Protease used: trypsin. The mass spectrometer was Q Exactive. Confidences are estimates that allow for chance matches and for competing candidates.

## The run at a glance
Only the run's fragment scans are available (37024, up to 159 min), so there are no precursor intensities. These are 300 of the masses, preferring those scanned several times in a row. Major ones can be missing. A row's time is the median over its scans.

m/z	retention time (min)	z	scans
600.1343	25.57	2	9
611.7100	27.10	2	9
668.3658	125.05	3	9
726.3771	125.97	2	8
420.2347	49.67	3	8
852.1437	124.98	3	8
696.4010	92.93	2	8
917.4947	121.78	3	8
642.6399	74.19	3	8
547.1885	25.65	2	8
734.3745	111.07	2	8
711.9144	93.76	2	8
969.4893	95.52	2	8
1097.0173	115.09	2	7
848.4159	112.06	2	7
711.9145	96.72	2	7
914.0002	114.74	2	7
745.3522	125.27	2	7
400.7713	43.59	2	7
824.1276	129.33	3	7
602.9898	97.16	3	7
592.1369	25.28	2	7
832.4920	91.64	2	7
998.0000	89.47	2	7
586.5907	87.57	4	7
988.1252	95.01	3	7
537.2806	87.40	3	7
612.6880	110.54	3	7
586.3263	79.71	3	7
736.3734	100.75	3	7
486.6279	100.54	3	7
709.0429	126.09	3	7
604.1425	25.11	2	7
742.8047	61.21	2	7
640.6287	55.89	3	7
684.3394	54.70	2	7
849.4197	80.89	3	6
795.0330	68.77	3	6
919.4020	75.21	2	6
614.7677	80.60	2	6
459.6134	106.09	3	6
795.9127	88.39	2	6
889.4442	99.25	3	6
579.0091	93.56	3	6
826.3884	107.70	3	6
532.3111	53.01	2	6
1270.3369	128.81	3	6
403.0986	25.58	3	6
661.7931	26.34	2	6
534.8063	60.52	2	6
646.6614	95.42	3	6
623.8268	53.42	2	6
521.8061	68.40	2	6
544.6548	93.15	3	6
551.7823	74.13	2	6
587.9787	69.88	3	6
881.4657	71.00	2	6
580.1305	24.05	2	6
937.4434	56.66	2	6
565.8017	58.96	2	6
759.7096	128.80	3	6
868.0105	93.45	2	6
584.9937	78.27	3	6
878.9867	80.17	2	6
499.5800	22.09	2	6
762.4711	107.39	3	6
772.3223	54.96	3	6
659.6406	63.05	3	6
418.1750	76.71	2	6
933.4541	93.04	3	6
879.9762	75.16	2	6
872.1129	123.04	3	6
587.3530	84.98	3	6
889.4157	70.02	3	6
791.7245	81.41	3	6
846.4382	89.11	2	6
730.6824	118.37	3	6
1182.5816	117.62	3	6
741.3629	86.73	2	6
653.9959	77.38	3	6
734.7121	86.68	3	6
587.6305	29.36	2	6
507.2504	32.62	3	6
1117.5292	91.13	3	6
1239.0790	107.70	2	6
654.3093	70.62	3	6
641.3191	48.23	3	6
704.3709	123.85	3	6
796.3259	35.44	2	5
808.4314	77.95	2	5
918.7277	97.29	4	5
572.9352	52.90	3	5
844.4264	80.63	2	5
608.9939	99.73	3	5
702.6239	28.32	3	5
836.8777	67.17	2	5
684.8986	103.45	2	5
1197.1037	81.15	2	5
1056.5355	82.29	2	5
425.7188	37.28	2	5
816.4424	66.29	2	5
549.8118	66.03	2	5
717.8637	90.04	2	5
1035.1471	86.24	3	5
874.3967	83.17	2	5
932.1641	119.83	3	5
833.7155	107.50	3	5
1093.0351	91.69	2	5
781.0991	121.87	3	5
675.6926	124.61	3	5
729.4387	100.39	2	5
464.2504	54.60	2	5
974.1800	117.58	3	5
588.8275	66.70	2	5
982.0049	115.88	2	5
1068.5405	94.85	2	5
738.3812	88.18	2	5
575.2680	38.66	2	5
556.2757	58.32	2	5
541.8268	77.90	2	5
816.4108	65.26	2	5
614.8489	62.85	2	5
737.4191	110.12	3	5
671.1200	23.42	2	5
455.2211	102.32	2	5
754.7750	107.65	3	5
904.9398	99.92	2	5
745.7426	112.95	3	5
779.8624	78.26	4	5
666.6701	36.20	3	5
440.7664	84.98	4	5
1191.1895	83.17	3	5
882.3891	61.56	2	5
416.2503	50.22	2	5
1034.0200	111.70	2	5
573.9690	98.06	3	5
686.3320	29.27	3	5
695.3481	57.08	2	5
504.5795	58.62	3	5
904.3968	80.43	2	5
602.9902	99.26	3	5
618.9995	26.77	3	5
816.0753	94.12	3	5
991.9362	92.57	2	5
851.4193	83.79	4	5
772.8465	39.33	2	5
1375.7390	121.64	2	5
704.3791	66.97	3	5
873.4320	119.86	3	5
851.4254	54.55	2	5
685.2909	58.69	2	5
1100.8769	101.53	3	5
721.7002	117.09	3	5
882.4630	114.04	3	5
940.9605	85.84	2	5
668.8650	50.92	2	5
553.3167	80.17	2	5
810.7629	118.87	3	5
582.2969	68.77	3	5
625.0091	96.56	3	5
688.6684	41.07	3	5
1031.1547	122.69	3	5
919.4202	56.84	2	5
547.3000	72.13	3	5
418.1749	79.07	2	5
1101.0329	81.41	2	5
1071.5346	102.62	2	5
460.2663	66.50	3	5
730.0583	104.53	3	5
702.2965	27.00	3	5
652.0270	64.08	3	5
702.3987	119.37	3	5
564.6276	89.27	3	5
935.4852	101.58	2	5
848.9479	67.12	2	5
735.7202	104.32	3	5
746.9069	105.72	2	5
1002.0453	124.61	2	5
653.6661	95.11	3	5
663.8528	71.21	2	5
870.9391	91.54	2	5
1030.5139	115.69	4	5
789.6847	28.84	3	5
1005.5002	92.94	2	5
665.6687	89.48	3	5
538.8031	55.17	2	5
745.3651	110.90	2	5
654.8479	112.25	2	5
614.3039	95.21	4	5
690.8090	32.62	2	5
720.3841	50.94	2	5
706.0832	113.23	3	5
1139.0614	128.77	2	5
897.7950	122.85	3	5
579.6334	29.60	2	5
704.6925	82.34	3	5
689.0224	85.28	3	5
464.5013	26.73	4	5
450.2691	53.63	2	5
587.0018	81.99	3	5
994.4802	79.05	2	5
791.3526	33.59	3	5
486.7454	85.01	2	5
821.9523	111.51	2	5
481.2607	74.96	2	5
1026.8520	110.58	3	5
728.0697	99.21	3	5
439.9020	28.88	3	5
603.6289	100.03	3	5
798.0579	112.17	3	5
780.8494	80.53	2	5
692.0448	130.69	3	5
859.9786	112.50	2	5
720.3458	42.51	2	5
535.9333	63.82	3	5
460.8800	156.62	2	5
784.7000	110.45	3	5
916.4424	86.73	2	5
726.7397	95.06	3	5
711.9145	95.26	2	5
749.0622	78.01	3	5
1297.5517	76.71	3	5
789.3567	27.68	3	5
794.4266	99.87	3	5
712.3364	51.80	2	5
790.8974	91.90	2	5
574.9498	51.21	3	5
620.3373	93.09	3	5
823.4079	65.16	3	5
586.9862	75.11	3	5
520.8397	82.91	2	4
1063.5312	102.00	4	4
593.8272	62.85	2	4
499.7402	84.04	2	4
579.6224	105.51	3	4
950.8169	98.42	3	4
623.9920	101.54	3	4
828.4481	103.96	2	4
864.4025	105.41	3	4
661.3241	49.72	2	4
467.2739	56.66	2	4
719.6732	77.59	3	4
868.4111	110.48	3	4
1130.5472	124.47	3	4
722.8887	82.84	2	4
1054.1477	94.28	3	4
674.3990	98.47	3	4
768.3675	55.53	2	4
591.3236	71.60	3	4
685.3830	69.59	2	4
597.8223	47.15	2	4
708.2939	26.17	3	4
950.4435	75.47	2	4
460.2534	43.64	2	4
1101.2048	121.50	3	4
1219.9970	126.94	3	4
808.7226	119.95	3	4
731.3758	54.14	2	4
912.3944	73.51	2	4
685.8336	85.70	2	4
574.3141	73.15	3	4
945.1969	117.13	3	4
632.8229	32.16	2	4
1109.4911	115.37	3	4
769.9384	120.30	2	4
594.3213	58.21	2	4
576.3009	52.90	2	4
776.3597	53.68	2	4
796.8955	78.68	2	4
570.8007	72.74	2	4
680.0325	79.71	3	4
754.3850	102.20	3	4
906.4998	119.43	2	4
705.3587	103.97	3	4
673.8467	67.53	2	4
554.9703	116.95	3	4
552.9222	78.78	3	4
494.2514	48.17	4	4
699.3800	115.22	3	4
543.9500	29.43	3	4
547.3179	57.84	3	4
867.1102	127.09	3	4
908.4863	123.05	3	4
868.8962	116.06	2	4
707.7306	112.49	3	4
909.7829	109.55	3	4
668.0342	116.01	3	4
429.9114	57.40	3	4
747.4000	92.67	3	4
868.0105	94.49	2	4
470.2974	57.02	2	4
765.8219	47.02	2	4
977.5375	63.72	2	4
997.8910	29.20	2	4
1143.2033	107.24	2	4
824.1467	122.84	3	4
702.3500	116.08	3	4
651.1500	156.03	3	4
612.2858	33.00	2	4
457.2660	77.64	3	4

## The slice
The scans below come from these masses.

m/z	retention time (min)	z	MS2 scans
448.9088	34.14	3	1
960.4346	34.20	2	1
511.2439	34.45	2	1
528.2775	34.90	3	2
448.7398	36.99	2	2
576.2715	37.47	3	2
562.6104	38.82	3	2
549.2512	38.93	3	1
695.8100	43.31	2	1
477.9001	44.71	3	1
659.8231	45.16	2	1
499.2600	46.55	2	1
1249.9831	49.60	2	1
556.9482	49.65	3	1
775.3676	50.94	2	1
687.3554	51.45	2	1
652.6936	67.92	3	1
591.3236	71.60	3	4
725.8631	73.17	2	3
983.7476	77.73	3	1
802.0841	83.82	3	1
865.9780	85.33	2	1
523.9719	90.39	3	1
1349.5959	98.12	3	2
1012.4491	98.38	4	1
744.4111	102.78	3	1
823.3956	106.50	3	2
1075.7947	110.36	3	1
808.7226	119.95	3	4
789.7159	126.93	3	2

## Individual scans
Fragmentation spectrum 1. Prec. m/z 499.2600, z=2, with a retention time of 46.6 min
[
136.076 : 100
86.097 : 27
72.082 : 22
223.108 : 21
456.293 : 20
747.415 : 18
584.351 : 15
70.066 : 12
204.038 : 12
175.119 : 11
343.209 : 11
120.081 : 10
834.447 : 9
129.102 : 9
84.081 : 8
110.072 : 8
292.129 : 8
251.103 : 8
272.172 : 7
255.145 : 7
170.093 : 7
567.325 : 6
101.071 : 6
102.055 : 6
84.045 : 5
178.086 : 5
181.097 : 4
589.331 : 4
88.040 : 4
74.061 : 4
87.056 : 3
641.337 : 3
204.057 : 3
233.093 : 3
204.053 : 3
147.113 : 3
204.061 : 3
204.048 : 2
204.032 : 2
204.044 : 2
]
Assigned peaks:
- y1 +R, 175.12
- y2 +P, 272.17
- y3 +A, 343.21
- y4 +L, 456.29
- y5 +Q, 584.35
- y6 +Y, 747.42
- y7 +S, 834.45
- b2 +YS, 251.10
- y2-NH3, 255.15
- y5-NH3, 567.33
- b2-H2O, 233.09
- a2, 223.11
- YQ internal, 292.13
- P immonium, 70.07
- Q-NH3 immonium, 84.05
- L/I immonium, 86.10
- Q immonium, 101.07
- Y immonium, 136.08
Best match: YSYQLAPR
Estimated probability: 0.99

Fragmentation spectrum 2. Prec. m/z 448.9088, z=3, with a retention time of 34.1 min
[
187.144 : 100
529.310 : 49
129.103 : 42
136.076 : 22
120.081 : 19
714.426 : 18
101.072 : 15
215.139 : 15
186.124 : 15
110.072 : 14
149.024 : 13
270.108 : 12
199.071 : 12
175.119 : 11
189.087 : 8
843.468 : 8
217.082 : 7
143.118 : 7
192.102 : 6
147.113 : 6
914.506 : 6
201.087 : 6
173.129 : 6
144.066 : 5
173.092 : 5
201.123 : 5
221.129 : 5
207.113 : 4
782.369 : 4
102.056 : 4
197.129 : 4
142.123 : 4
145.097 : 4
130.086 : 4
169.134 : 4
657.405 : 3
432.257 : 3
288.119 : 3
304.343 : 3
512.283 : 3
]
Assigned peaks:
- y1 +R, 175.12
- y4 +GSL, 432.26
- y5 +P, 529.31
- y6 +K, 657.41
- y7 +G, 714.43
- y8 +E, 843.47
- y9 +A, 914.51
- b2 +TL, 215.14
- y5-NH3, 512.28
- b2-H2O, 197.13
- a2, 187.14
- TA-CO internal, 145.10
- TA internal, 173.09
- SL-CO internal, 173.13
- GK internal, 186.12
- DT-CO internal, 189.09
- DT-H2O internal, 199.07
- AE internal, 201.09
- SL internal, 201.12
- DT internal, 217.08
- DTA-H2O internal, 270.11
- DTA internal, 288.12
- E immonium, 102.06
Best match: TLDTAEGKPGSLR
Estimated probability: 0.99

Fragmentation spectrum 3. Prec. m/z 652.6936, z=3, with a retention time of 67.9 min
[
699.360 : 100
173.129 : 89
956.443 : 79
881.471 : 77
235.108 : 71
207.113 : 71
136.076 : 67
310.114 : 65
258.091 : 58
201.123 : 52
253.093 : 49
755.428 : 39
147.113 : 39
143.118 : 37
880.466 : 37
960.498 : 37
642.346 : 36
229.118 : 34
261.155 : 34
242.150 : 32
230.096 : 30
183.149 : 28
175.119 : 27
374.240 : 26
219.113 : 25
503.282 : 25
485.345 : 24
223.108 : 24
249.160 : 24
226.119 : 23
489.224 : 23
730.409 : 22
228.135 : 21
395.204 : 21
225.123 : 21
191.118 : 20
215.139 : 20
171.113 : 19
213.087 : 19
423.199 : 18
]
Assigned peaks:
- y1 +K, 147.11
- y2 +N, 261.16
- y3 +L, 374.24
- y4 +E, 503.28
- y6 +NI, 730.41
- y8 +TE, 960.50
- b6, 642.35
- b7 +I, 755.43
Best match: LKDEVGILQTENIELNK
Estimated probability: 0.99

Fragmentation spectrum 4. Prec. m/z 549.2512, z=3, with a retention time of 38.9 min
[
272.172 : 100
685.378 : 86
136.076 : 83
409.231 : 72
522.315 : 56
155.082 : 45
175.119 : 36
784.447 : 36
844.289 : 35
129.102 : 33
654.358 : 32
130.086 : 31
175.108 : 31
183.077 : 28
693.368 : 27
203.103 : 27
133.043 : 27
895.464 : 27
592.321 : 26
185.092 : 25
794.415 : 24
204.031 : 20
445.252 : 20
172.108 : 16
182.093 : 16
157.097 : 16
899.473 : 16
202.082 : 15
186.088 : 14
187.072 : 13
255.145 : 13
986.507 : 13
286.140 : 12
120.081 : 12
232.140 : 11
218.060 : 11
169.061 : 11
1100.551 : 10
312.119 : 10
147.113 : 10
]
Assigned peaks:
- y1 +R, 175.12
- y2 +P, 272.17
- y3 +H, 409.23
- y4 +L, 522.32
- y5 +Y, 685.38
- y6 +V, 784.45
- y7 +D, 899.47
- y8 +S, 986.51
- y9 +N, 1100.55
- y2-NH3, 255.15
- b2-H2O, 182.09
- b2-NH3, 183.08
- b3-NH3, 312.12
- b8-H2O, 844.29
- a2, 172.11
- EG-H2O internal, 169.06
- EG internal, 187.07
- NS internal, 202.08
- GC(+57.02) internal, 218.06
- C(cam) immonium, 133.04
- Y immonium, 136.08
Best match: QAEGC(+57.02)NSDVYLHPR
Estimated probability: 0.99

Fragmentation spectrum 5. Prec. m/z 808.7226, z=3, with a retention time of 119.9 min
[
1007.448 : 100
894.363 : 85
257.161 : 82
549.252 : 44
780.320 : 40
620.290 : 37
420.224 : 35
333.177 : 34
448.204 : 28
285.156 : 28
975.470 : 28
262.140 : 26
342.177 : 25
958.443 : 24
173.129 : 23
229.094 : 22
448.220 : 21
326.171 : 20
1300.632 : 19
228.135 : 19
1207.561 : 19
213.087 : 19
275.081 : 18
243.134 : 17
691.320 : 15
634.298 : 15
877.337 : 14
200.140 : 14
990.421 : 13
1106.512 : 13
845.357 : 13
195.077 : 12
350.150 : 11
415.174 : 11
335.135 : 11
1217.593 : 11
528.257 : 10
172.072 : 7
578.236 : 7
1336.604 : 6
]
Assigned peaks:
- y2 +DK, 262.14
- y3 +A, 333.18
- y4 +D, 448.20
- y5 +T, 549.25
- y6 +A, 620.29
- y7 +C(+57.02), 780.32
- y8 +N, 894.36
- y9 +L, 1007.45
- y10 +V, 1106.51
- y11 +T, 1207.56
- y12 +E, 1336.60
- b3 +GGG, 172.07
- b4 +I, 285.16
- b5 +Y, 448.22
- b6 +W, 634.30
- b9 +NNI, 975.47
- b11 +LE, 1217.59
- y8-NH3, 877.34
- y9-NH3, 990.42
- b8-NH3, 845.36
- b9-NH3, 958.44
- b12-H2O, 1300.63
- a4, 257.16
- a5, 420.22
- NI-CO internal, 200.14
- NI internal, 228.14
- NN internal, 229.09
- LE internal, 243.13
- NC(+57.02) internal, 275.08
- NNI internal, 342.18
- YW internal, 350.15
- WNN internal, 415.17
- WNNI internal, 528.26
- YWNN internal, 578.24
Best match: GGGIYWNNILETVLNC(+57.02)ATDADK
Estimated probability: 0.99

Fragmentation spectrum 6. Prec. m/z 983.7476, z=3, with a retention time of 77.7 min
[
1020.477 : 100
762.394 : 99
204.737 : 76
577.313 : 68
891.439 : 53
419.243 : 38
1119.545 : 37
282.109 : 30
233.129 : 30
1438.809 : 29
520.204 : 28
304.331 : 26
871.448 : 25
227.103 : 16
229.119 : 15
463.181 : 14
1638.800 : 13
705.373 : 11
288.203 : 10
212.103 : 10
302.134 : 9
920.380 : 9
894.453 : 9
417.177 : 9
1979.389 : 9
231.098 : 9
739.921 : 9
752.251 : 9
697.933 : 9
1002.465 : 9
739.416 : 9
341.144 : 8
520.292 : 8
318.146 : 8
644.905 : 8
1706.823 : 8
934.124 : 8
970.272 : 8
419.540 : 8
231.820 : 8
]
Assigned peaks:
- y2 +IR, 288.20
- y3 +M, 419.24
- y4 +T, 520.29
- y5 +G, 577.31
- y6 +Q, 705.37
- y7 +G, 762.39
- y8 +E, 891.44
- y9 +E, 1020.48
- y10 +V, 1119.55
- y9-H2O, 1002.47
- VE internal, 229.12
- TE internal, 231.10
- PYG internal, 318.15
- WTE internal, 417.18
- DSPY internal, 463.18
Best match: C(+57.02)DSPYGPWTEWSDC(+57.02)SVEEGQGTMIR as its M+2 isotope
Estimated probability: 0.90

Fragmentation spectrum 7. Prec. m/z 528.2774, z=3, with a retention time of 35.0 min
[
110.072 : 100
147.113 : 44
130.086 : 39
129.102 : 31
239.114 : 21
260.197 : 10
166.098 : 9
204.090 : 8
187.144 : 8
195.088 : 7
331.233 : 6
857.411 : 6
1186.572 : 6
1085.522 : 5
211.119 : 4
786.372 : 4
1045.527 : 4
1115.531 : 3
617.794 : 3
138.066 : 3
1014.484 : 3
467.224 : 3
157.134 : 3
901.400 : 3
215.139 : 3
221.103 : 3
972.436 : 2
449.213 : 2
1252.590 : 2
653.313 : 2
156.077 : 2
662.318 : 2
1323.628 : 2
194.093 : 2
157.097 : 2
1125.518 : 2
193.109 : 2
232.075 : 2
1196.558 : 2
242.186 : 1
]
Assigned peaks:
- y1 +K, 147.11
- y2 +I, 260.20
- y3 +A, 331.23
- b2 +HT, 239.11
- b4 +ID, 467.22
- b12, 1252.59
- b13 +A, 1323.63
- b13++, 662.32
- y1-H2O, 129.10
- y1-NH3, 130.09
- y2-H2O, 242.19
- b2-H2O, 221.10
- b4-H2O, 449.21
- b12-H2O++, 617.79
- b13-H2O++, 653.31
- a2, 211.12
- TI-CO internal, 187.14
- TI internal, 215.14
- H immonium, 110.07
Best match: HTIDGGTRGEVEAIK
Estimated probability: 0.85
Lower-ranked matches: something else, probability 0.15

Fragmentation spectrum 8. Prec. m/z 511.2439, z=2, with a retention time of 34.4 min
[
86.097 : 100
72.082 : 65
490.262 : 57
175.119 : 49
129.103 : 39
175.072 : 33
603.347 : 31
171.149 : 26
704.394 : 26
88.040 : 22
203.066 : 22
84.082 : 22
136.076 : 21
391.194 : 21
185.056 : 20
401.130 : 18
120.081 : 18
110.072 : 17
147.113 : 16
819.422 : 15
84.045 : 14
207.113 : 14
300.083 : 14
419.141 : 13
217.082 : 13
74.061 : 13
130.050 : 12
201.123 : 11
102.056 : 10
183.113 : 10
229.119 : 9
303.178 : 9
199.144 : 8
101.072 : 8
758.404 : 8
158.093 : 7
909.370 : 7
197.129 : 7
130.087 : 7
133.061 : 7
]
Assigned peaks:
- y1 +R, 175.12
- y3 +TD, 391.19
- y4 +V, 490.26
- y5 +L, 603.35
- y6 +T, 704.39
- y7 +D, 819.42
- b2 +DS, 203.07
- b4 +DT, 419.14
- y1-NH3, 158.09
- b2-H2O, 185.06
- b3-H2O, 300.08
- b4-H2O, 401.13
- a1, 88.04
- a2, 175.07
- VT-H2O internal, 183.11
- VT internal, 201.12
- DT internal, 217.08
- V immonium, 72.08
- T immonium, 74.06
- L/I immonium, 86.10
Best match: DSDTLVTDR
Estimated probability: 0.99

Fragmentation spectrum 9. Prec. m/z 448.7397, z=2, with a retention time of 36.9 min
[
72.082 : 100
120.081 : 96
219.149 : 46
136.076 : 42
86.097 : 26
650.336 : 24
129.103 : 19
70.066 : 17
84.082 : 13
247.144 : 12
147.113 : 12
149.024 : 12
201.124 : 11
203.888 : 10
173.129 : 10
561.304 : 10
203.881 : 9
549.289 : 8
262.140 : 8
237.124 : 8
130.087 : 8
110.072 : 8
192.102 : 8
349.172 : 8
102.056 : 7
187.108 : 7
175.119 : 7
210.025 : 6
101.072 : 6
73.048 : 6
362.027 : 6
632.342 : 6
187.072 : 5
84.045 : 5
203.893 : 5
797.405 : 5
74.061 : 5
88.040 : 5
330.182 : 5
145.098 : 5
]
Assigned peaks:
- y1 +K, 147.11
- y2 +D, 262.14
- y3 +S, 349.17
- y5 +VT, 549.29
- y6 +T, 650.34
- y7 +F, 797.41
- b2 +VF, 247.14
- y1-H2O, 129.10
- y1-NH3, 130.09
- b3-H2O, 330.18
- a2, 219.15
- TV-CO internal, 173.13
- TV internal, 201.12
- V immonium, 72.08
- T immonium, 74.06
- K-NH3 immonium, 84.08
- D immonium, 88.04
- F immonium, 120.08
Best match: VFTVTSDK
Estimated probability: 0.95

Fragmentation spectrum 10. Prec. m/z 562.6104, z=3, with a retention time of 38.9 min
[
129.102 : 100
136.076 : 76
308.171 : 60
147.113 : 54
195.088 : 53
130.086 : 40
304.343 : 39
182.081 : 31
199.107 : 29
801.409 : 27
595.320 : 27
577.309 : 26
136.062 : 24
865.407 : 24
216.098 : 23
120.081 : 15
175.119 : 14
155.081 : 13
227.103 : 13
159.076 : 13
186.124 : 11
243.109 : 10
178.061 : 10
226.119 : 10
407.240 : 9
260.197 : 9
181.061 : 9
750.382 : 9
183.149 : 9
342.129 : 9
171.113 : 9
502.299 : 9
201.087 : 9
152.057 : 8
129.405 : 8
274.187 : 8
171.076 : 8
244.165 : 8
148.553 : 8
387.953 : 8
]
Assigned peaks:
- y1 +K, 147.11
- y2 +L, 260.20
- y4 +NQ, 502.30
- y6 +TM(+15.99), 750.38
- y7 +D, 865.41
- b2 +GH, 195.09
- b3 +I, 308.17
- b4 +V, 407.24
- b6 +TS, 595.32
- y1-H2O, 129.10
- y1-NH3, 130.09
- y7-CH4SO, 801.41
- b6-H2O, 577.31
- PED internal, 342.13
Best match: GHIVTSPEDTM(+15.99)NQLK
Estimated probability: 0.99

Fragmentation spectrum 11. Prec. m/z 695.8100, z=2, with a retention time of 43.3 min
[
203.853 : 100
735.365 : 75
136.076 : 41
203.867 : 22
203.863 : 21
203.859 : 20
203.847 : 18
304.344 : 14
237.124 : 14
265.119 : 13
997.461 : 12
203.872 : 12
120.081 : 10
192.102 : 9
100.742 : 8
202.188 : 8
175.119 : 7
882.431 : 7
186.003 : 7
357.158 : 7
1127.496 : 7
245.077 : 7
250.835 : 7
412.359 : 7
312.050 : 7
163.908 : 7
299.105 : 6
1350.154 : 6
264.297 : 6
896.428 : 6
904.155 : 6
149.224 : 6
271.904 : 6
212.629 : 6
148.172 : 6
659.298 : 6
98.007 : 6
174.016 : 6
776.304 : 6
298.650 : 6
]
Assigned peaks:
- y1 +R, 175.12
- y7, 735.37
- y8 +F, 882.43
- y9 +D, 997.46
- b2 +YT, 265.12
- a2, 237.12
- F immonium, 120.08
- Y immonium, 136.08
Best match: YTEDFPTSSSTR
Estimated probability: 0.90

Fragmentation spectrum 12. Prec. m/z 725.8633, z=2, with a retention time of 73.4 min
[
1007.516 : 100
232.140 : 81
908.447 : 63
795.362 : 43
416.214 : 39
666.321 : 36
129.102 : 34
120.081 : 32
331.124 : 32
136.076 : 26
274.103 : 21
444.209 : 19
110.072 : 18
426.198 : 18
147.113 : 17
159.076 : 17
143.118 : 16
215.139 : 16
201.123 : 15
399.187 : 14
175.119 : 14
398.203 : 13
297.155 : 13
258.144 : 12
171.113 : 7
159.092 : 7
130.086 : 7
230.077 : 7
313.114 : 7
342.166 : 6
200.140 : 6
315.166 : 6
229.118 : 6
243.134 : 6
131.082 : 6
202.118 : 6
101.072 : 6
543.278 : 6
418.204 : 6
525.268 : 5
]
Assigned peaks:
- y1 +R, 175.12
- y2 +G, 232.14
- y4 +AD, 418.20
- y6 +FT, 666.32
- y7 +E, 795.36
- y8 +I, 908.45
- y9 +V, 1007.52
- b2 +TG, 159.08
- b3 +D, 274.10
- b4 +G, 331.12
- b5 +I, 444.21
- b6 +V, 543.28
- b4-H2O, 313.11
- b5-H2O, 426.20
- b6-H2O, 525.27
- a2, 131.08
- a5, 416.21
- GI-CO internal, 143.12
- GI internal, 171.11
- IE-CO internal, 215.14
- GDG internal, 230.08
- IE internal, 243.13
- F immonium, 120.08
Best match: TGDGIVIEFTADGR
Estimated probability: 0.99

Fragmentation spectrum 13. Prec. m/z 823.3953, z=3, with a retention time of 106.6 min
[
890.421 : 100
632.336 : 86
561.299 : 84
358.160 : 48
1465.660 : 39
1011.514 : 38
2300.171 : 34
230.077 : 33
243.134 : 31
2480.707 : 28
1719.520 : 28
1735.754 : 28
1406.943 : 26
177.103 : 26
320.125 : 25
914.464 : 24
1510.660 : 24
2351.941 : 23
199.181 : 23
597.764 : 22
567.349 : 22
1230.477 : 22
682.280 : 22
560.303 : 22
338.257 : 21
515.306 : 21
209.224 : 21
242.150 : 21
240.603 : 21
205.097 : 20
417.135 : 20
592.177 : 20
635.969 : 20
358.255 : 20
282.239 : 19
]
Assigned peaks: -
Best match: unassigned

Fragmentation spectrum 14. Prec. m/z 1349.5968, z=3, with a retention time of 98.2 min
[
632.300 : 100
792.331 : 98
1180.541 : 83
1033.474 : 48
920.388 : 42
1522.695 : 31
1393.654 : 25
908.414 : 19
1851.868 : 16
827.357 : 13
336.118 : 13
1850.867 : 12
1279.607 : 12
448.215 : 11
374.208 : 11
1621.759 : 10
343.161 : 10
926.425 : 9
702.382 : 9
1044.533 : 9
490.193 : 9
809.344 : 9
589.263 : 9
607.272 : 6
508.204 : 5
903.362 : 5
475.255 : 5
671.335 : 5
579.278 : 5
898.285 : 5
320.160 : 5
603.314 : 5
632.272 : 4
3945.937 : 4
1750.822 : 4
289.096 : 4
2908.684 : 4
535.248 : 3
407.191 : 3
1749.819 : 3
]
Assigned peaks:
- y4, 448.22
- y5 +S, 535.25
- y6 +P, 632.30
- y7 +C(+57.02), 792.33
- y8 +Q, 920.39
- y9 +L, 1033.47
- y10 +F, 1180.54
- y11 +V, 1279.61
- y12 +N, 1393.65
- y13 +E, 1522.70
- y14 +V, 1621.76
- y15 +Q, 1749.82
- y16 +T, 1850.87
- b5, 508.20
- b6 +V, 607.27
- b8 +GY, 827.36
- b9 +V, 926.43
- y8-NH3, 903.36
- b5-H2O, 490.19
- b6-H2O, 589.26
- b8-H2O, 809.34
- b9-H2O, 908.41
- a6, 579.28
- C(+57.02)Q internal, 289.10
- VGY internal, 320.16
- YGD internal, 336.12
- VEN internal, 343.16
- PYL internal, 374.21
- GYVS internal, 407.19
- PYLT internal, 475.26
- PYLTQ internal, 603.31
- PYLTQV internal, 702.38
- y15 M+1, 1750.82
- y16 M+1, 1851.87
Best match: ATYGDVGYVSTC(+57.02)TC(+57.02)C(+57.02)QPYLTQVENVFLQC(+57.02)PSGESR
Estimated probability: 0.99

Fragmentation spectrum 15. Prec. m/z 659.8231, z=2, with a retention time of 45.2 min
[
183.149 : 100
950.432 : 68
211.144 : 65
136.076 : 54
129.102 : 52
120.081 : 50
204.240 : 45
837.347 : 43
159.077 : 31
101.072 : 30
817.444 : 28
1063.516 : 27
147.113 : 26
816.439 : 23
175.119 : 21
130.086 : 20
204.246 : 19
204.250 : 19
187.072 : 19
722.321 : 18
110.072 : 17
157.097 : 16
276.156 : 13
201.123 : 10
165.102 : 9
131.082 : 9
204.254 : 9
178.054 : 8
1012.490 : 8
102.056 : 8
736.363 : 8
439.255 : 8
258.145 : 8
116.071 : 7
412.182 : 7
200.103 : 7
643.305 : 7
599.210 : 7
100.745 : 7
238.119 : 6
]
Assigned peaks:
- y1 +K, 147.11
- y2 +E, 276.16
- y6, 722.32
- y7 +D, 837.35
- y8 +L, 950.43
- y9 +L, 1063.52
- b2 +AS, 159.08
- y1-H2O, 129.10
- y1-NH3, 130.09
- y2-H2O, 258.15
- b3-H2O, 238.12
- a2, 131.08
- PLLD internal, 439.26
- E immonium, 102.06
Best match: ASPLLDTSEEEK
Estimated probability: 0.99

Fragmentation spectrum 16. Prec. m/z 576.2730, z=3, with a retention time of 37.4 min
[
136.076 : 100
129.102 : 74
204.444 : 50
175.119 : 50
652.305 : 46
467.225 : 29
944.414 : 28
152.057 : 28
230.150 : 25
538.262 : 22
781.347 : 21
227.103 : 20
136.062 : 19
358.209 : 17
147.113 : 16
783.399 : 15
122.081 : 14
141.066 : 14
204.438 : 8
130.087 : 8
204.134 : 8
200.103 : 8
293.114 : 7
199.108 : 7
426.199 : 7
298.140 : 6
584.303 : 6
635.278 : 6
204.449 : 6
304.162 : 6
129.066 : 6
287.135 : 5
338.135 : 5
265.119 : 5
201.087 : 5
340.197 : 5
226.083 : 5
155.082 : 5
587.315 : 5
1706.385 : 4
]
Assigned peaks:
- y1 +R, 175.12
- y2 +E, 304.16
- y3 +Y, 467.23
- y4 +A, 538.26
- y5 +N, 652.31
- y6 +E, 781.35
- y7 +Y, 944.41
- b2 +TK, 230.15
- b3 +Q, 358.21
- b5 +PE, 584.30
- b7 +AQ, 783.40
- y2-NH3, 287.14
- y5-NH3, 635.28
- b3-H2O, 340.20
- PE-CO internal, 199.11
- AQ internal, 200.10
- EA internal, 201.09
- PE internal, 227.10
- YE-CO internal, 265.12
- YE internal, 293.11
- PEA internal, 298.14
- QPEA internal, 426.20
- Y immonium, 136.08
Best match: TKQPEAQYENAYER
Estimated probability: 0.99

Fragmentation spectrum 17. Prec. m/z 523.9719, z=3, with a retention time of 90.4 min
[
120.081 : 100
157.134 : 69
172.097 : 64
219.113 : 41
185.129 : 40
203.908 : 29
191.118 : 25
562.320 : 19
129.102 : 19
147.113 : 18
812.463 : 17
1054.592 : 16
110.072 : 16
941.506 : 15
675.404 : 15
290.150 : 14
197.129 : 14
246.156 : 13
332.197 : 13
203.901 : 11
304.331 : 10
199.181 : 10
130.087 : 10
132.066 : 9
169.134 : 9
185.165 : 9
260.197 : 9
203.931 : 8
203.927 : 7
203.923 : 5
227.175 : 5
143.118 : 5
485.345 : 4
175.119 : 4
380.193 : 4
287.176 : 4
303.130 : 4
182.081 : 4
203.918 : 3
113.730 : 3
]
Assigned peaks:
- y1 +K, 147.11
- y2 +L, 260.20
- y5 +SSQ, 562.32
- y6 +L, 675.40
- y7 +H, 812.46
- y8 +E, 941.51
- y9 +I, 1054.59
- b2 +LA, 185.13
- b3 +F, 332.20
- y1-H2O, 129.10
- y1-NH3, 130.09
- a2, 157.13
- AF-CO internal, 191.12
- II-CO internal, 199.18
- AF internal, 219.11
- II internal, 227.18
- AFA internal, 290.15
- SSQ internal, 303.13
- IEH internal, 380.19
- H immonium, 110.07
- F immonium, 120.08
Best match: LAFAIIEHLSSQLK
Estimated probability: 0.99

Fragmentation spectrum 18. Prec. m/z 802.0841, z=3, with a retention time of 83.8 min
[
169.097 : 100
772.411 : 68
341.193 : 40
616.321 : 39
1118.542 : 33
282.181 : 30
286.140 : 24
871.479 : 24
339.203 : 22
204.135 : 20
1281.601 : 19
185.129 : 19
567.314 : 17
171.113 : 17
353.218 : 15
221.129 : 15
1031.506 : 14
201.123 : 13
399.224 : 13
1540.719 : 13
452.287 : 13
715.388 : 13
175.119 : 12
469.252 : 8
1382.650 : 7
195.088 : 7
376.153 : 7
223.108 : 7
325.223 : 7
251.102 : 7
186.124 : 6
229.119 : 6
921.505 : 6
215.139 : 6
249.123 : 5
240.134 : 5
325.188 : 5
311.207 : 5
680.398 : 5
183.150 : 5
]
Assigned peaks:
- y2 +GK, 204.14
- y3 +H, 341.19
- y4 +Q, 469.25
- y5 +F, 616.32
- y6 +V, 715.39
- y7 +G, 772.41
- y8 +V, 871.48
- y9 +C(+57.02), 1031.51
- y10 +S, 1118.54
- y11 +Y, 1281.60
- y12 +T, 1382.65
- y14 +GT, 1540.72
- b2 +IA, 185.13
- b3 +P, 282.18
- b4 +A, 353.22
- y2-H2O, 186.12
- a4, 325.22
- AP internal, 169.10
- IG internal, 171.11
- HG internal, 195.09
- ID-CO internal, 201.12
- YS-CO internal, 223.11
- ID internal, 229.12
- APA internal, 240.13
- YS internal, 251.10
- GID internal, 286.14
- PAIG internal, 339.20
- IGID internal, 399.22
- PAIGI internal, 452.29
- PAIGID internal, 567.31
Best match: IAPAIGIDLGTTYSC(+57.02)VGVFQHGK
Estimated probability: 0.99

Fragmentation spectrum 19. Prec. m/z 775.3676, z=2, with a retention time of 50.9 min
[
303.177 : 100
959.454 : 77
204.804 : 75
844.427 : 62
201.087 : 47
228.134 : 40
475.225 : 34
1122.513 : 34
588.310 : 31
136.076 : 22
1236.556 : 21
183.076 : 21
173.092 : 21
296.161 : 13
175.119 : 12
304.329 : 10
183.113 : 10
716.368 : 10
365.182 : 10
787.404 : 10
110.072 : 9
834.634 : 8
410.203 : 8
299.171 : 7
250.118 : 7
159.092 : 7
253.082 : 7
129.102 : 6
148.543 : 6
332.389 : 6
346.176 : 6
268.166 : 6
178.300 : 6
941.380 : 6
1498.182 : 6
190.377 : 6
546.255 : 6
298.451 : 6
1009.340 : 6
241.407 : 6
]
Assigned peaks:
- y1 +R, 175.12
- y2 +Q, 303.18
- y4 +GD, 475.23
- y5 +L, 588.31
- y6 +Q, 716.37
- y7 +A, 787.40
- y8 +G, 844.43
- y9 +D, 959.45
- y10 +Y, 1122.51
- y11 +N, 1236.56
- b2 +EA, 201.09
- b2-H2O, 183.08
- b3-H2O, 296.16
- b4-H2O, 410.20
- a2, 173.09
- LN internal, 228.13
- ALN internal, 299.17
- Y immonium, 136.08
Best match: EALNYDGAQLGDQR
Estimated probability: 0.99

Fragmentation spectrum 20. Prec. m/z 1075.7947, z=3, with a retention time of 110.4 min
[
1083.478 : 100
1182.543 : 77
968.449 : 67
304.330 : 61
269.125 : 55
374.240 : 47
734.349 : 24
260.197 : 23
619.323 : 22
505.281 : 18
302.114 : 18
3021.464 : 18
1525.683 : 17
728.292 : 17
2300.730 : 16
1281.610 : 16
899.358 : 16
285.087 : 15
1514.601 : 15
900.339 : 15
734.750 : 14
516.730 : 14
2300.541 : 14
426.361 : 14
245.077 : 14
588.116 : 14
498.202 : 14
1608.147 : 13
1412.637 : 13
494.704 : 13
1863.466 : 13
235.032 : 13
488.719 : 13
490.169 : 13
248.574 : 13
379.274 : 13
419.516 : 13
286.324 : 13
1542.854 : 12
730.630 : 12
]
Assigned peaks:
- y2 +LK, 260.20
- y3 +N, 374.24
- y4 +M, 505.28
- y5 +N, 619.32
- y6 +D, 734.35
- y8 +SF, 968.45
- y9 +D, 1083.48
- y10 +V, 1182.54
- y11 +V, 1281.61
- y13 +DE, 1525.68
- b3 +NGP, 269.13
- b9, 899.36
- b15, 1514.60
- DE internal, 245.08
- WD internal, 302.11
- PPGMD internal, 498.20
Best match: NGPPGMDTEGDIESNWDEVVDSFDNMNLK
Estimated probability: 0.90

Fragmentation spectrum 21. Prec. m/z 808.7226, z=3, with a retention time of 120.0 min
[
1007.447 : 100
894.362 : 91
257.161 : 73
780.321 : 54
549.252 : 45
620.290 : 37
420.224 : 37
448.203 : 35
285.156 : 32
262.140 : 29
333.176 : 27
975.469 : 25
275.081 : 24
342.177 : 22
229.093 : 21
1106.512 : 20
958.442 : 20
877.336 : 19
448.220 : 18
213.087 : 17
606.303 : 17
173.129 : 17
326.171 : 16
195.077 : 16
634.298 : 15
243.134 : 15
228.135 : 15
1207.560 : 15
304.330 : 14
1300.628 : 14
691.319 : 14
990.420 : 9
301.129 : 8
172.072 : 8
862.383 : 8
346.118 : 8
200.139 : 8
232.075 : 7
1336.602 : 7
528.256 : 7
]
Same precursor as scan 5 and at about the same time. The peaks in common include that scan's y5, y6, y7, y8, y9, y10, y11 and y12.
Assigned peaks:
- y2 +DK, 262.14
- y3 +A, 333.18
- y4 +D, 448.20
- y5 +T, 549.25
- y6 +A, 620.29
- y7 +C(+57.02), 780.32
- y8 +N, 894.36
- y9 +L, 1007.45
- y10 +V, 1106.51
- y11 +T, 1207.56
- y12 +E, 1336.60
- b3 +GGG, 172.07
- b4 +I, 285.16
- b5 +Y, 448.22
- b6 +W, 634.30
- b8 +NN, 862.38
- b9 +I, 975.47
- y8-NH3, 877.34
- y9-NH3, 990.42
- b9-NH3, 958.44
- b12-H2O, 1300.63
- a4, 257.16
- a5, 420.22
- a6, 606.30
- NI-CO internal, 200.14
- NI internal, 228.14
- NN internal, 229.09
- C(+57.02)A internal, 232.08
- LE internal, 243.13
- NC(+57.02) internal, 275.08
- WN internal, 301.13
- NNI internal, 342.18
- NC(+57.02)A internal, 346.12
- WNNI internal, 528.26
Best match: GGGIYWNNILETVLNC(+57.02)ATDADK
Estimated probability: 0.99

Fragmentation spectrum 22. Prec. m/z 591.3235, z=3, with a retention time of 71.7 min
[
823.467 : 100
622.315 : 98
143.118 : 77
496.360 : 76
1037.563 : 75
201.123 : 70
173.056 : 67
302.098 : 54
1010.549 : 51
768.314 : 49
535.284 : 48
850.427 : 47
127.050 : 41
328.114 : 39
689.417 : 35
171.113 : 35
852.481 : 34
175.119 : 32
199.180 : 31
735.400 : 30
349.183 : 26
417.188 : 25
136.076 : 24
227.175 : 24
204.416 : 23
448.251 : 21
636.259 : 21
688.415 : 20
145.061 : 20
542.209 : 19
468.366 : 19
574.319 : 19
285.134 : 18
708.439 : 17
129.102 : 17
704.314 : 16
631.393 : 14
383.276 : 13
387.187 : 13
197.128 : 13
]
Assigned peaks: -
Best match: not identified

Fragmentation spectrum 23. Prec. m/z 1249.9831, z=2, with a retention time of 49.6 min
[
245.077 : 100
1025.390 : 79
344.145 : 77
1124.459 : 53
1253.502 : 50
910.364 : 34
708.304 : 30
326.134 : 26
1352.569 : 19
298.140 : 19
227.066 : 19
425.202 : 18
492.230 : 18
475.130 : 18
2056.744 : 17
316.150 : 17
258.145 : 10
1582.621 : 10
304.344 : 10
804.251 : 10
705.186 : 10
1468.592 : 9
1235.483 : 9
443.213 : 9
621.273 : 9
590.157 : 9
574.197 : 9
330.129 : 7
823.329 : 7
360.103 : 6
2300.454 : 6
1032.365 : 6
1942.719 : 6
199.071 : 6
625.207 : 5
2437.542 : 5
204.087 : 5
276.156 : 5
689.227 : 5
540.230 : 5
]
Assigned peaks:
- y2 +EK, 276.16
- y4 +SE, 492.23
- y5 +E, 621.27
- y6 +S, 708.30
- y7 +D, 823.33
- y8 +S, 910.36
- y9 +D, 1025.39
- y10 +V, 1124.46
- y11 +E, 1253.50
- y12 +V, 1352.57
- y14 +DD, 1582.62
- y18, 2056.74
- b2 +ED, 245.08
- b3 +V, 344.15
- b4 +V, 443.21
- b9, 1032.37
- y2-H2O, 258.15
- y11-H2O, 1235.48
- b2-H2O, 227.07
- b3-H2O, 326.13
- b4-H2O, 425.20
- b5-H2O, 540.23
- a3, 316.15
- VDD internal, 330.13
- DDE internal, 360.10
- DDDE internal, 475.13
Best match: EDVVDDDEDDVEVDSDSESEEK
Estimated probability: 0.99

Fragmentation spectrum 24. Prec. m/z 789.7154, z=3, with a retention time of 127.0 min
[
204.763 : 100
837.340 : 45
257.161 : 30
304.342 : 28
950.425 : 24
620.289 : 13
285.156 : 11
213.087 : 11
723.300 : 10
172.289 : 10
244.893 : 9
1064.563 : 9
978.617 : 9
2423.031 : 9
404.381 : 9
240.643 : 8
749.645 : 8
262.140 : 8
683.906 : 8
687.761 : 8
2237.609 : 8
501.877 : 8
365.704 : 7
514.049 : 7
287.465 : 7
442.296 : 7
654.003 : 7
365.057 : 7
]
Compared with scan 5, this peptide measures about 57.02 Da lighter. The peaks in common include scan 5's b4, y2 and y6. Moved by the same mass: scan 5's y7 to 723.30, y8 to 837.34, y9 to 950.43.
Assigned peaks:
- y2 +DK, 262.14
- y6, 620.29
- y7 +C, 723.30
- y8 +N, 837.34
- y9 +L, 950.43
- b4, 285.16
- a4, 257.16
Best match: GGGIYWNNILETVLNCATDADK
Estimated probability: 0.90

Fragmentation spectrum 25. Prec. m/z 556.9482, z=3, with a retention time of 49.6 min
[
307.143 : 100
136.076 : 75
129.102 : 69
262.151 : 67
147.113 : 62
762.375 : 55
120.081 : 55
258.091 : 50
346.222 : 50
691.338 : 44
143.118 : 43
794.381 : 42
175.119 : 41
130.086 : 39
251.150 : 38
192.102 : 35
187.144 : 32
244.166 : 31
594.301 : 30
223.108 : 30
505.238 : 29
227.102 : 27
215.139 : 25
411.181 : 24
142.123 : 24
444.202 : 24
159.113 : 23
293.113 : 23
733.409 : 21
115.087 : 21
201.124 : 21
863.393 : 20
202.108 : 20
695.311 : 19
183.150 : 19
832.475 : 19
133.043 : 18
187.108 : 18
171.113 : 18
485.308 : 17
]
Assigned peaks:
- y1 +R, 175.12
- y2 +S, 262.15
- y4 +QD, 505.24
- y6 +SV, 691.34
- y7 +A, 762.38
- b2 +LG, 171.11
- b7, 695.31
- b8 +V, 794.38
- a2, 143.12
Best match: LGDTHGNVLASVQDSR
Estimated probability: 0.98

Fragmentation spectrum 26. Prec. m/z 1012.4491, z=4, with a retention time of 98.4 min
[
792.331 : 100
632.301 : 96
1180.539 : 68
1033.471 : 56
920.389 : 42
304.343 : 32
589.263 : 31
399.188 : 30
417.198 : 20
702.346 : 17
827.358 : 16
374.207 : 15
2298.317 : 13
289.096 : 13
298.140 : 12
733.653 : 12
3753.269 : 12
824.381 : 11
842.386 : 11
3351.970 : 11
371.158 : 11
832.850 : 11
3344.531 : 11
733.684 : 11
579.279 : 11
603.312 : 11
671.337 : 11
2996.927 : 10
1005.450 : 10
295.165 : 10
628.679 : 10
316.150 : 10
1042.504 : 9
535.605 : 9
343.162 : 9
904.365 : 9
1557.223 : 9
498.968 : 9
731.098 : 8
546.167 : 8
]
The same neutral mass as scan 14, at another charge and at about the same time. The peaks in common include that scan's b8, y6, y7, y8, y9 and y10.
Assigned peaks:
- y6, 632.30
- y7 +C(+57.02), 792.33
- y8 +Q, 920.39
- y9 +L, 1033.47
- y10 +F, 1180.54
- b8, 827.36
- b6-H2O, 589.26
- C(+57.02)Q internal, 289.10
- VEN internal, 343.16
- PSGE internal, 371.16
- PYL internal, 374.21
- PYLTQ internal, 603.31
Best match: ATYGDVGYVSTC(+57.02)TC(+57.02)C(+57.02)QPYLTQVENVFLQC(+57.02)PSGESR
Estimated probability: 0.60
Lower-ranked matches: something else, probability 0.40

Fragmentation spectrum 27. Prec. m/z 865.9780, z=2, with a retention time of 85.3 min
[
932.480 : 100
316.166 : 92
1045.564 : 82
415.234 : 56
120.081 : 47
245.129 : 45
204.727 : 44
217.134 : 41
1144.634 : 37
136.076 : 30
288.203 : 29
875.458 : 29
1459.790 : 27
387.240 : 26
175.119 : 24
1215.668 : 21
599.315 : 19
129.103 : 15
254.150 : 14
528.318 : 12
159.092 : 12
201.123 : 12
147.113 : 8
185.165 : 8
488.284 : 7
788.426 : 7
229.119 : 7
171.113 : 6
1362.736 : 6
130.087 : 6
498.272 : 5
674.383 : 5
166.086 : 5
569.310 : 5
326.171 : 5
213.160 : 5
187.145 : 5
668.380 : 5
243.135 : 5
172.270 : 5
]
Assigned peaks:
- y1 +R, 175.12
- y2 +I, 288.20
- y4 +AE, 488.28
- y6 +SV, 674.38
- y7 +N, 788.43
- y8 +S, 875.46
- y9 +G, 932.48
- y10 +I, 1045.56
- y11 +V, 1144.63
- y12 +A, 1215.67
- y13 +F, 1362.74
- y14 +P, 1459.79
- b3-H2O, 254.15
- b5-H2O, 498.27
- b6-H2O, 569.31
- b7-H2O, 668.38
- AV internal, 171.11
- VI-CO internal, 185.17
- SI internal, 201.12
- VI internal, 213.16
- PF-CO internal, 217.13
- EI internal, 243.14
- PF internal, 245.13
- PFA internal, 316.17
- PFAV internal, 415.23
- PFAVI internal, 528.32
- F immonium, 120.08
Best match: ASIPFAVIGSNSVAEIR
Estimated probability: 0.99

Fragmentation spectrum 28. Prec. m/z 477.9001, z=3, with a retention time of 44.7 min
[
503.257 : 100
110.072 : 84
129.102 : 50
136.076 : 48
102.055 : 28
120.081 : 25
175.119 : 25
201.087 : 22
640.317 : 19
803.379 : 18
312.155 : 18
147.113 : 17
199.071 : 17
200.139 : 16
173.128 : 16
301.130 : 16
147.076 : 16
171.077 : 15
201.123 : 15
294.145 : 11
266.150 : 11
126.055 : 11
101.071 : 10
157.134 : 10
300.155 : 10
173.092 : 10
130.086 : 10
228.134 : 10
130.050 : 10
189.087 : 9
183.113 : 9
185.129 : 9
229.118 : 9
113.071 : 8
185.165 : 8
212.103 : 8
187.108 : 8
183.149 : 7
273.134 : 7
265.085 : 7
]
Assigned peaks:
- y1 +R, 175.12
- y5, 503.26
- y6 +H, 640.32
- y7 +Y, 803.38
- b2-H2O, 199.07
- b3-H2O, 312.16
- a1, 102.06
- a2, 189.09
- LA-CO internal, 157.13
- AE-CO internal, 173.09
- SL-CO internal, 173.13
- SL-H2O internal, 183.11
- LA internal, 185.13
- AE internal, 201.09
- SL internal, 201.12
- EV internal, 229.12
- YH-CO internal, 273.13
- AEV internal, 300.16
- YH internal, 301.13
- H immonium, 110.07
- Y immonium, 136.08
Best match: ESLAEVYHPSSGR
Estimated probability: 0.90

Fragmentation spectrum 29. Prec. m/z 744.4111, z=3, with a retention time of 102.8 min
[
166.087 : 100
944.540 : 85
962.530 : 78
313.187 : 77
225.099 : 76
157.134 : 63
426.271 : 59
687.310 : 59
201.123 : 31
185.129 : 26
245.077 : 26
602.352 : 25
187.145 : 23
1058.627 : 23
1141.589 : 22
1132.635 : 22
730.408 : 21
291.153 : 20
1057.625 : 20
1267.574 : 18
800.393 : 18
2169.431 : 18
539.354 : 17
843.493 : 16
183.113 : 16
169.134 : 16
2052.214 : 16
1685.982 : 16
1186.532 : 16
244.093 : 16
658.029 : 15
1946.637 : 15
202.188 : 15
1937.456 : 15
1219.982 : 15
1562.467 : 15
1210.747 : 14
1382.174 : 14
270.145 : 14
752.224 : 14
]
Assigned peaks:
- y5, 602.35
- y6 +Q, 730.41
- y7 +L, 843.49
- y8 +T, 944.54
- y9 +I, 1057.63
- b2 +AI, 185.13
- b3 +Q, 313.19
- b4 +L, 426.27
- b5 +L, 539.35
- a2, 157.13
- y9 M+1, 1058.63
Best match: AIQLLYEDEVITLQDQVLK
Estimated probability: 0.99

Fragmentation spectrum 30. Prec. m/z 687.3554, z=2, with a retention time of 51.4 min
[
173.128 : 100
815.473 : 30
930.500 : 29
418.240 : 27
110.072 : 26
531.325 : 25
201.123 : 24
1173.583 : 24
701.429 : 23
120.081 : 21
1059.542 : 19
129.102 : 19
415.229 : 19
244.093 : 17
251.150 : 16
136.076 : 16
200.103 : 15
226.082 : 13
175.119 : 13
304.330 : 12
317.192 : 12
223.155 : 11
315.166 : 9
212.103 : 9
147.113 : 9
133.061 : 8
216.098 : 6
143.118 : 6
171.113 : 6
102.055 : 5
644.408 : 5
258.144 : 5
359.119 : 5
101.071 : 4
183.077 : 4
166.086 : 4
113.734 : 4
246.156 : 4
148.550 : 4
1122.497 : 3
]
Assigned peaks:
- y1 +R, 175.12
- y2 +A, 246.16
- y3 +A, 317.19
- y4 +T, 418.24
- y5 +I, 531.33
- y6 +L, 644.41
- y7 +G, 701.43
- y8 +N, 815.47
- y9 +D, 930.50
- y10 +E, 1059.54
- y11 +N, 1173.58
- b2 +SI, 201.12
- b3 +N, 315.17
- a2, 173.13
- GL-CO internal, 143.12
- GL internal, 171.11
- NE-CO internal, 216.10
- NE-H2O internal, 226.08
- NE internal, 244.09
- NED internal, 359.12
- E immonium, 102.06
Best match: SINEDNGLITAAR
Estimated probability: 0.99

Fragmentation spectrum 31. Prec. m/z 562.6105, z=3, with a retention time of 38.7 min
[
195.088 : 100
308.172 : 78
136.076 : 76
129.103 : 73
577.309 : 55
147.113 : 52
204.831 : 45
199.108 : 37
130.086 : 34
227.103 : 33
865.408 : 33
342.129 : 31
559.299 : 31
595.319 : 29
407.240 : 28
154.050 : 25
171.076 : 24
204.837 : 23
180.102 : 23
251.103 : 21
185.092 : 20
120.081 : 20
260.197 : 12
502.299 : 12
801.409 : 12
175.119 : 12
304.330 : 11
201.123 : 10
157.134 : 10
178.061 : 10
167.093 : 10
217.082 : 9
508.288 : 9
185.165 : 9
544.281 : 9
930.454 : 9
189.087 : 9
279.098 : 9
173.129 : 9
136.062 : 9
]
Same precursor as scan 10 and at about the same time. Recurring here: that scan's b2, b3, b4, b6, y1, y2, y4 and y7.
Assigned peaks:
- y1 +K, 147.11
- y2 +L, 260.20
- y4 +NQ, 502.30
- y7 +DTM(+15.99), 865.41
- b2 +GH, 195.09
- b3 +I, 308.17
- b4 +V, 407.24
- b5 +T, 508.29
- b6 +S, 595.32
- y1-H2O, 129.10
- y1-NH3, 130.09
- y7-CH4SO, 801.41
- y8-CH4SO, 930.45
- b6-H2O, 577.31
- a2, 167.09
- TS-H2O internal, 171.08
- VT-CO internal, 173.13
- SP internal, 185.09
- TS internal, 189.09
- PE-CO internal, 199.11
- VT internal, 201.12
- DT internal, 217.08
- PE internal, 227.10
- PED internal, 342.13
Best match: GHIVTSPEDTM(+15.99)NQLK
Estimated probability: 0.99

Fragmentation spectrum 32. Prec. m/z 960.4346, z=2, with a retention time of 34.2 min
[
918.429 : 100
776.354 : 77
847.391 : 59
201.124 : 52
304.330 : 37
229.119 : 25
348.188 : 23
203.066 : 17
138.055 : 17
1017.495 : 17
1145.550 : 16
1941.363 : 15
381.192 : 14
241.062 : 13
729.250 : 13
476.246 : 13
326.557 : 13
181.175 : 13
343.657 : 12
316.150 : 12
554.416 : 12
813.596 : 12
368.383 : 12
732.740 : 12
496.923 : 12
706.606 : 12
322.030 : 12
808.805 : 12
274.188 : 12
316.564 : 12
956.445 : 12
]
Assigned peaks:
- y3 +SNK, 348.19
- y4 +Q, 476.25
- y7 +GNE, 776.35
- y8 +A, 847.39
- y9 +A, 918.43
- y10 +V, 1017.50
- y11 +Q, 1145.55
- b2 +DI, 229.12
- b3 +S, 316.15
- a2, 201.12
- SD internal, 203.07
Best match: DISDSQEQVAAGNEQSNK
Estimated probability: 0.99

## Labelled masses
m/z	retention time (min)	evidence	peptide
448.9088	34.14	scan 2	TLDTAEGKPGSLR
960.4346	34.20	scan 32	DISDSQEQVAAGNEQSNK
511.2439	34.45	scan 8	DSDTLVTDR
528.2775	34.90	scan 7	HTIDGGTRGEVEAIK
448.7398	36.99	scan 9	VFTVTSDK
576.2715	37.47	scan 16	TKQPEAQYENAYER
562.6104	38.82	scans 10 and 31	GHIVTSPEDTM(+15.99)NQLK
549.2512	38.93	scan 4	QAEGC(+57.02)NSDVYLHPR
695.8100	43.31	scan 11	YTEDFPTSSSTR
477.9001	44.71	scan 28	ESLAEVYHPSSGR
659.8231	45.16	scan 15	ASPLLDTSEEEK
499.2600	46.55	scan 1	YSYQLAPR
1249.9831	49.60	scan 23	EDVVDDDEDDVEVDSDSESEEK
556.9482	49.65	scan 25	LGDTHGNVLASVQDSR
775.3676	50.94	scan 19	EALNYDGAQLGDQR
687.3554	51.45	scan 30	SINEDNGLITAAR
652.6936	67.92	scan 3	LKDEVGILQTENIELNK
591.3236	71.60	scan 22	unknown
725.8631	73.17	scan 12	TGDGIVIEFTADGR
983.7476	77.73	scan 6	C(+57.02)DSPYGPWTEWSDC(+57.02)SVEEGQGTMIR as its M+2 isotope
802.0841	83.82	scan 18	IAPAIGIDLGTTYSC(+57.02)VGVFQHGK
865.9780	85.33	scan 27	ASIPFAVIGSNSVAEIR
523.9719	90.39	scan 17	LAFAIIEHLSSQLK
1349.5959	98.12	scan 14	ATYGDVGYVSTC(+57.02)TC(+57.02)C(+57.02)QPYLTQVENVFLQC(+57.02)PSGESR
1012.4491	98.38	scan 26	ATYGDVGYVSTC(+57.02)TC(+57.02)C(+57.02)QPYLTQVENVFLQC(+57.02)PSGESR (uncertain)
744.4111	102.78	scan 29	AIQLLYEDEVITLQDQVLK
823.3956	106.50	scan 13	unknown
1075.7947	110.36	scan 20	NGPPGMDTEGDIESNWDEVVDSFDNMNLK
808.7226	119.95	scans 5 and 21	GGGIYWNNILETVLNC(+57.02)ATDADK
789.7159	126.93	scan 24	GGGIYWNNILETVLNCATDADK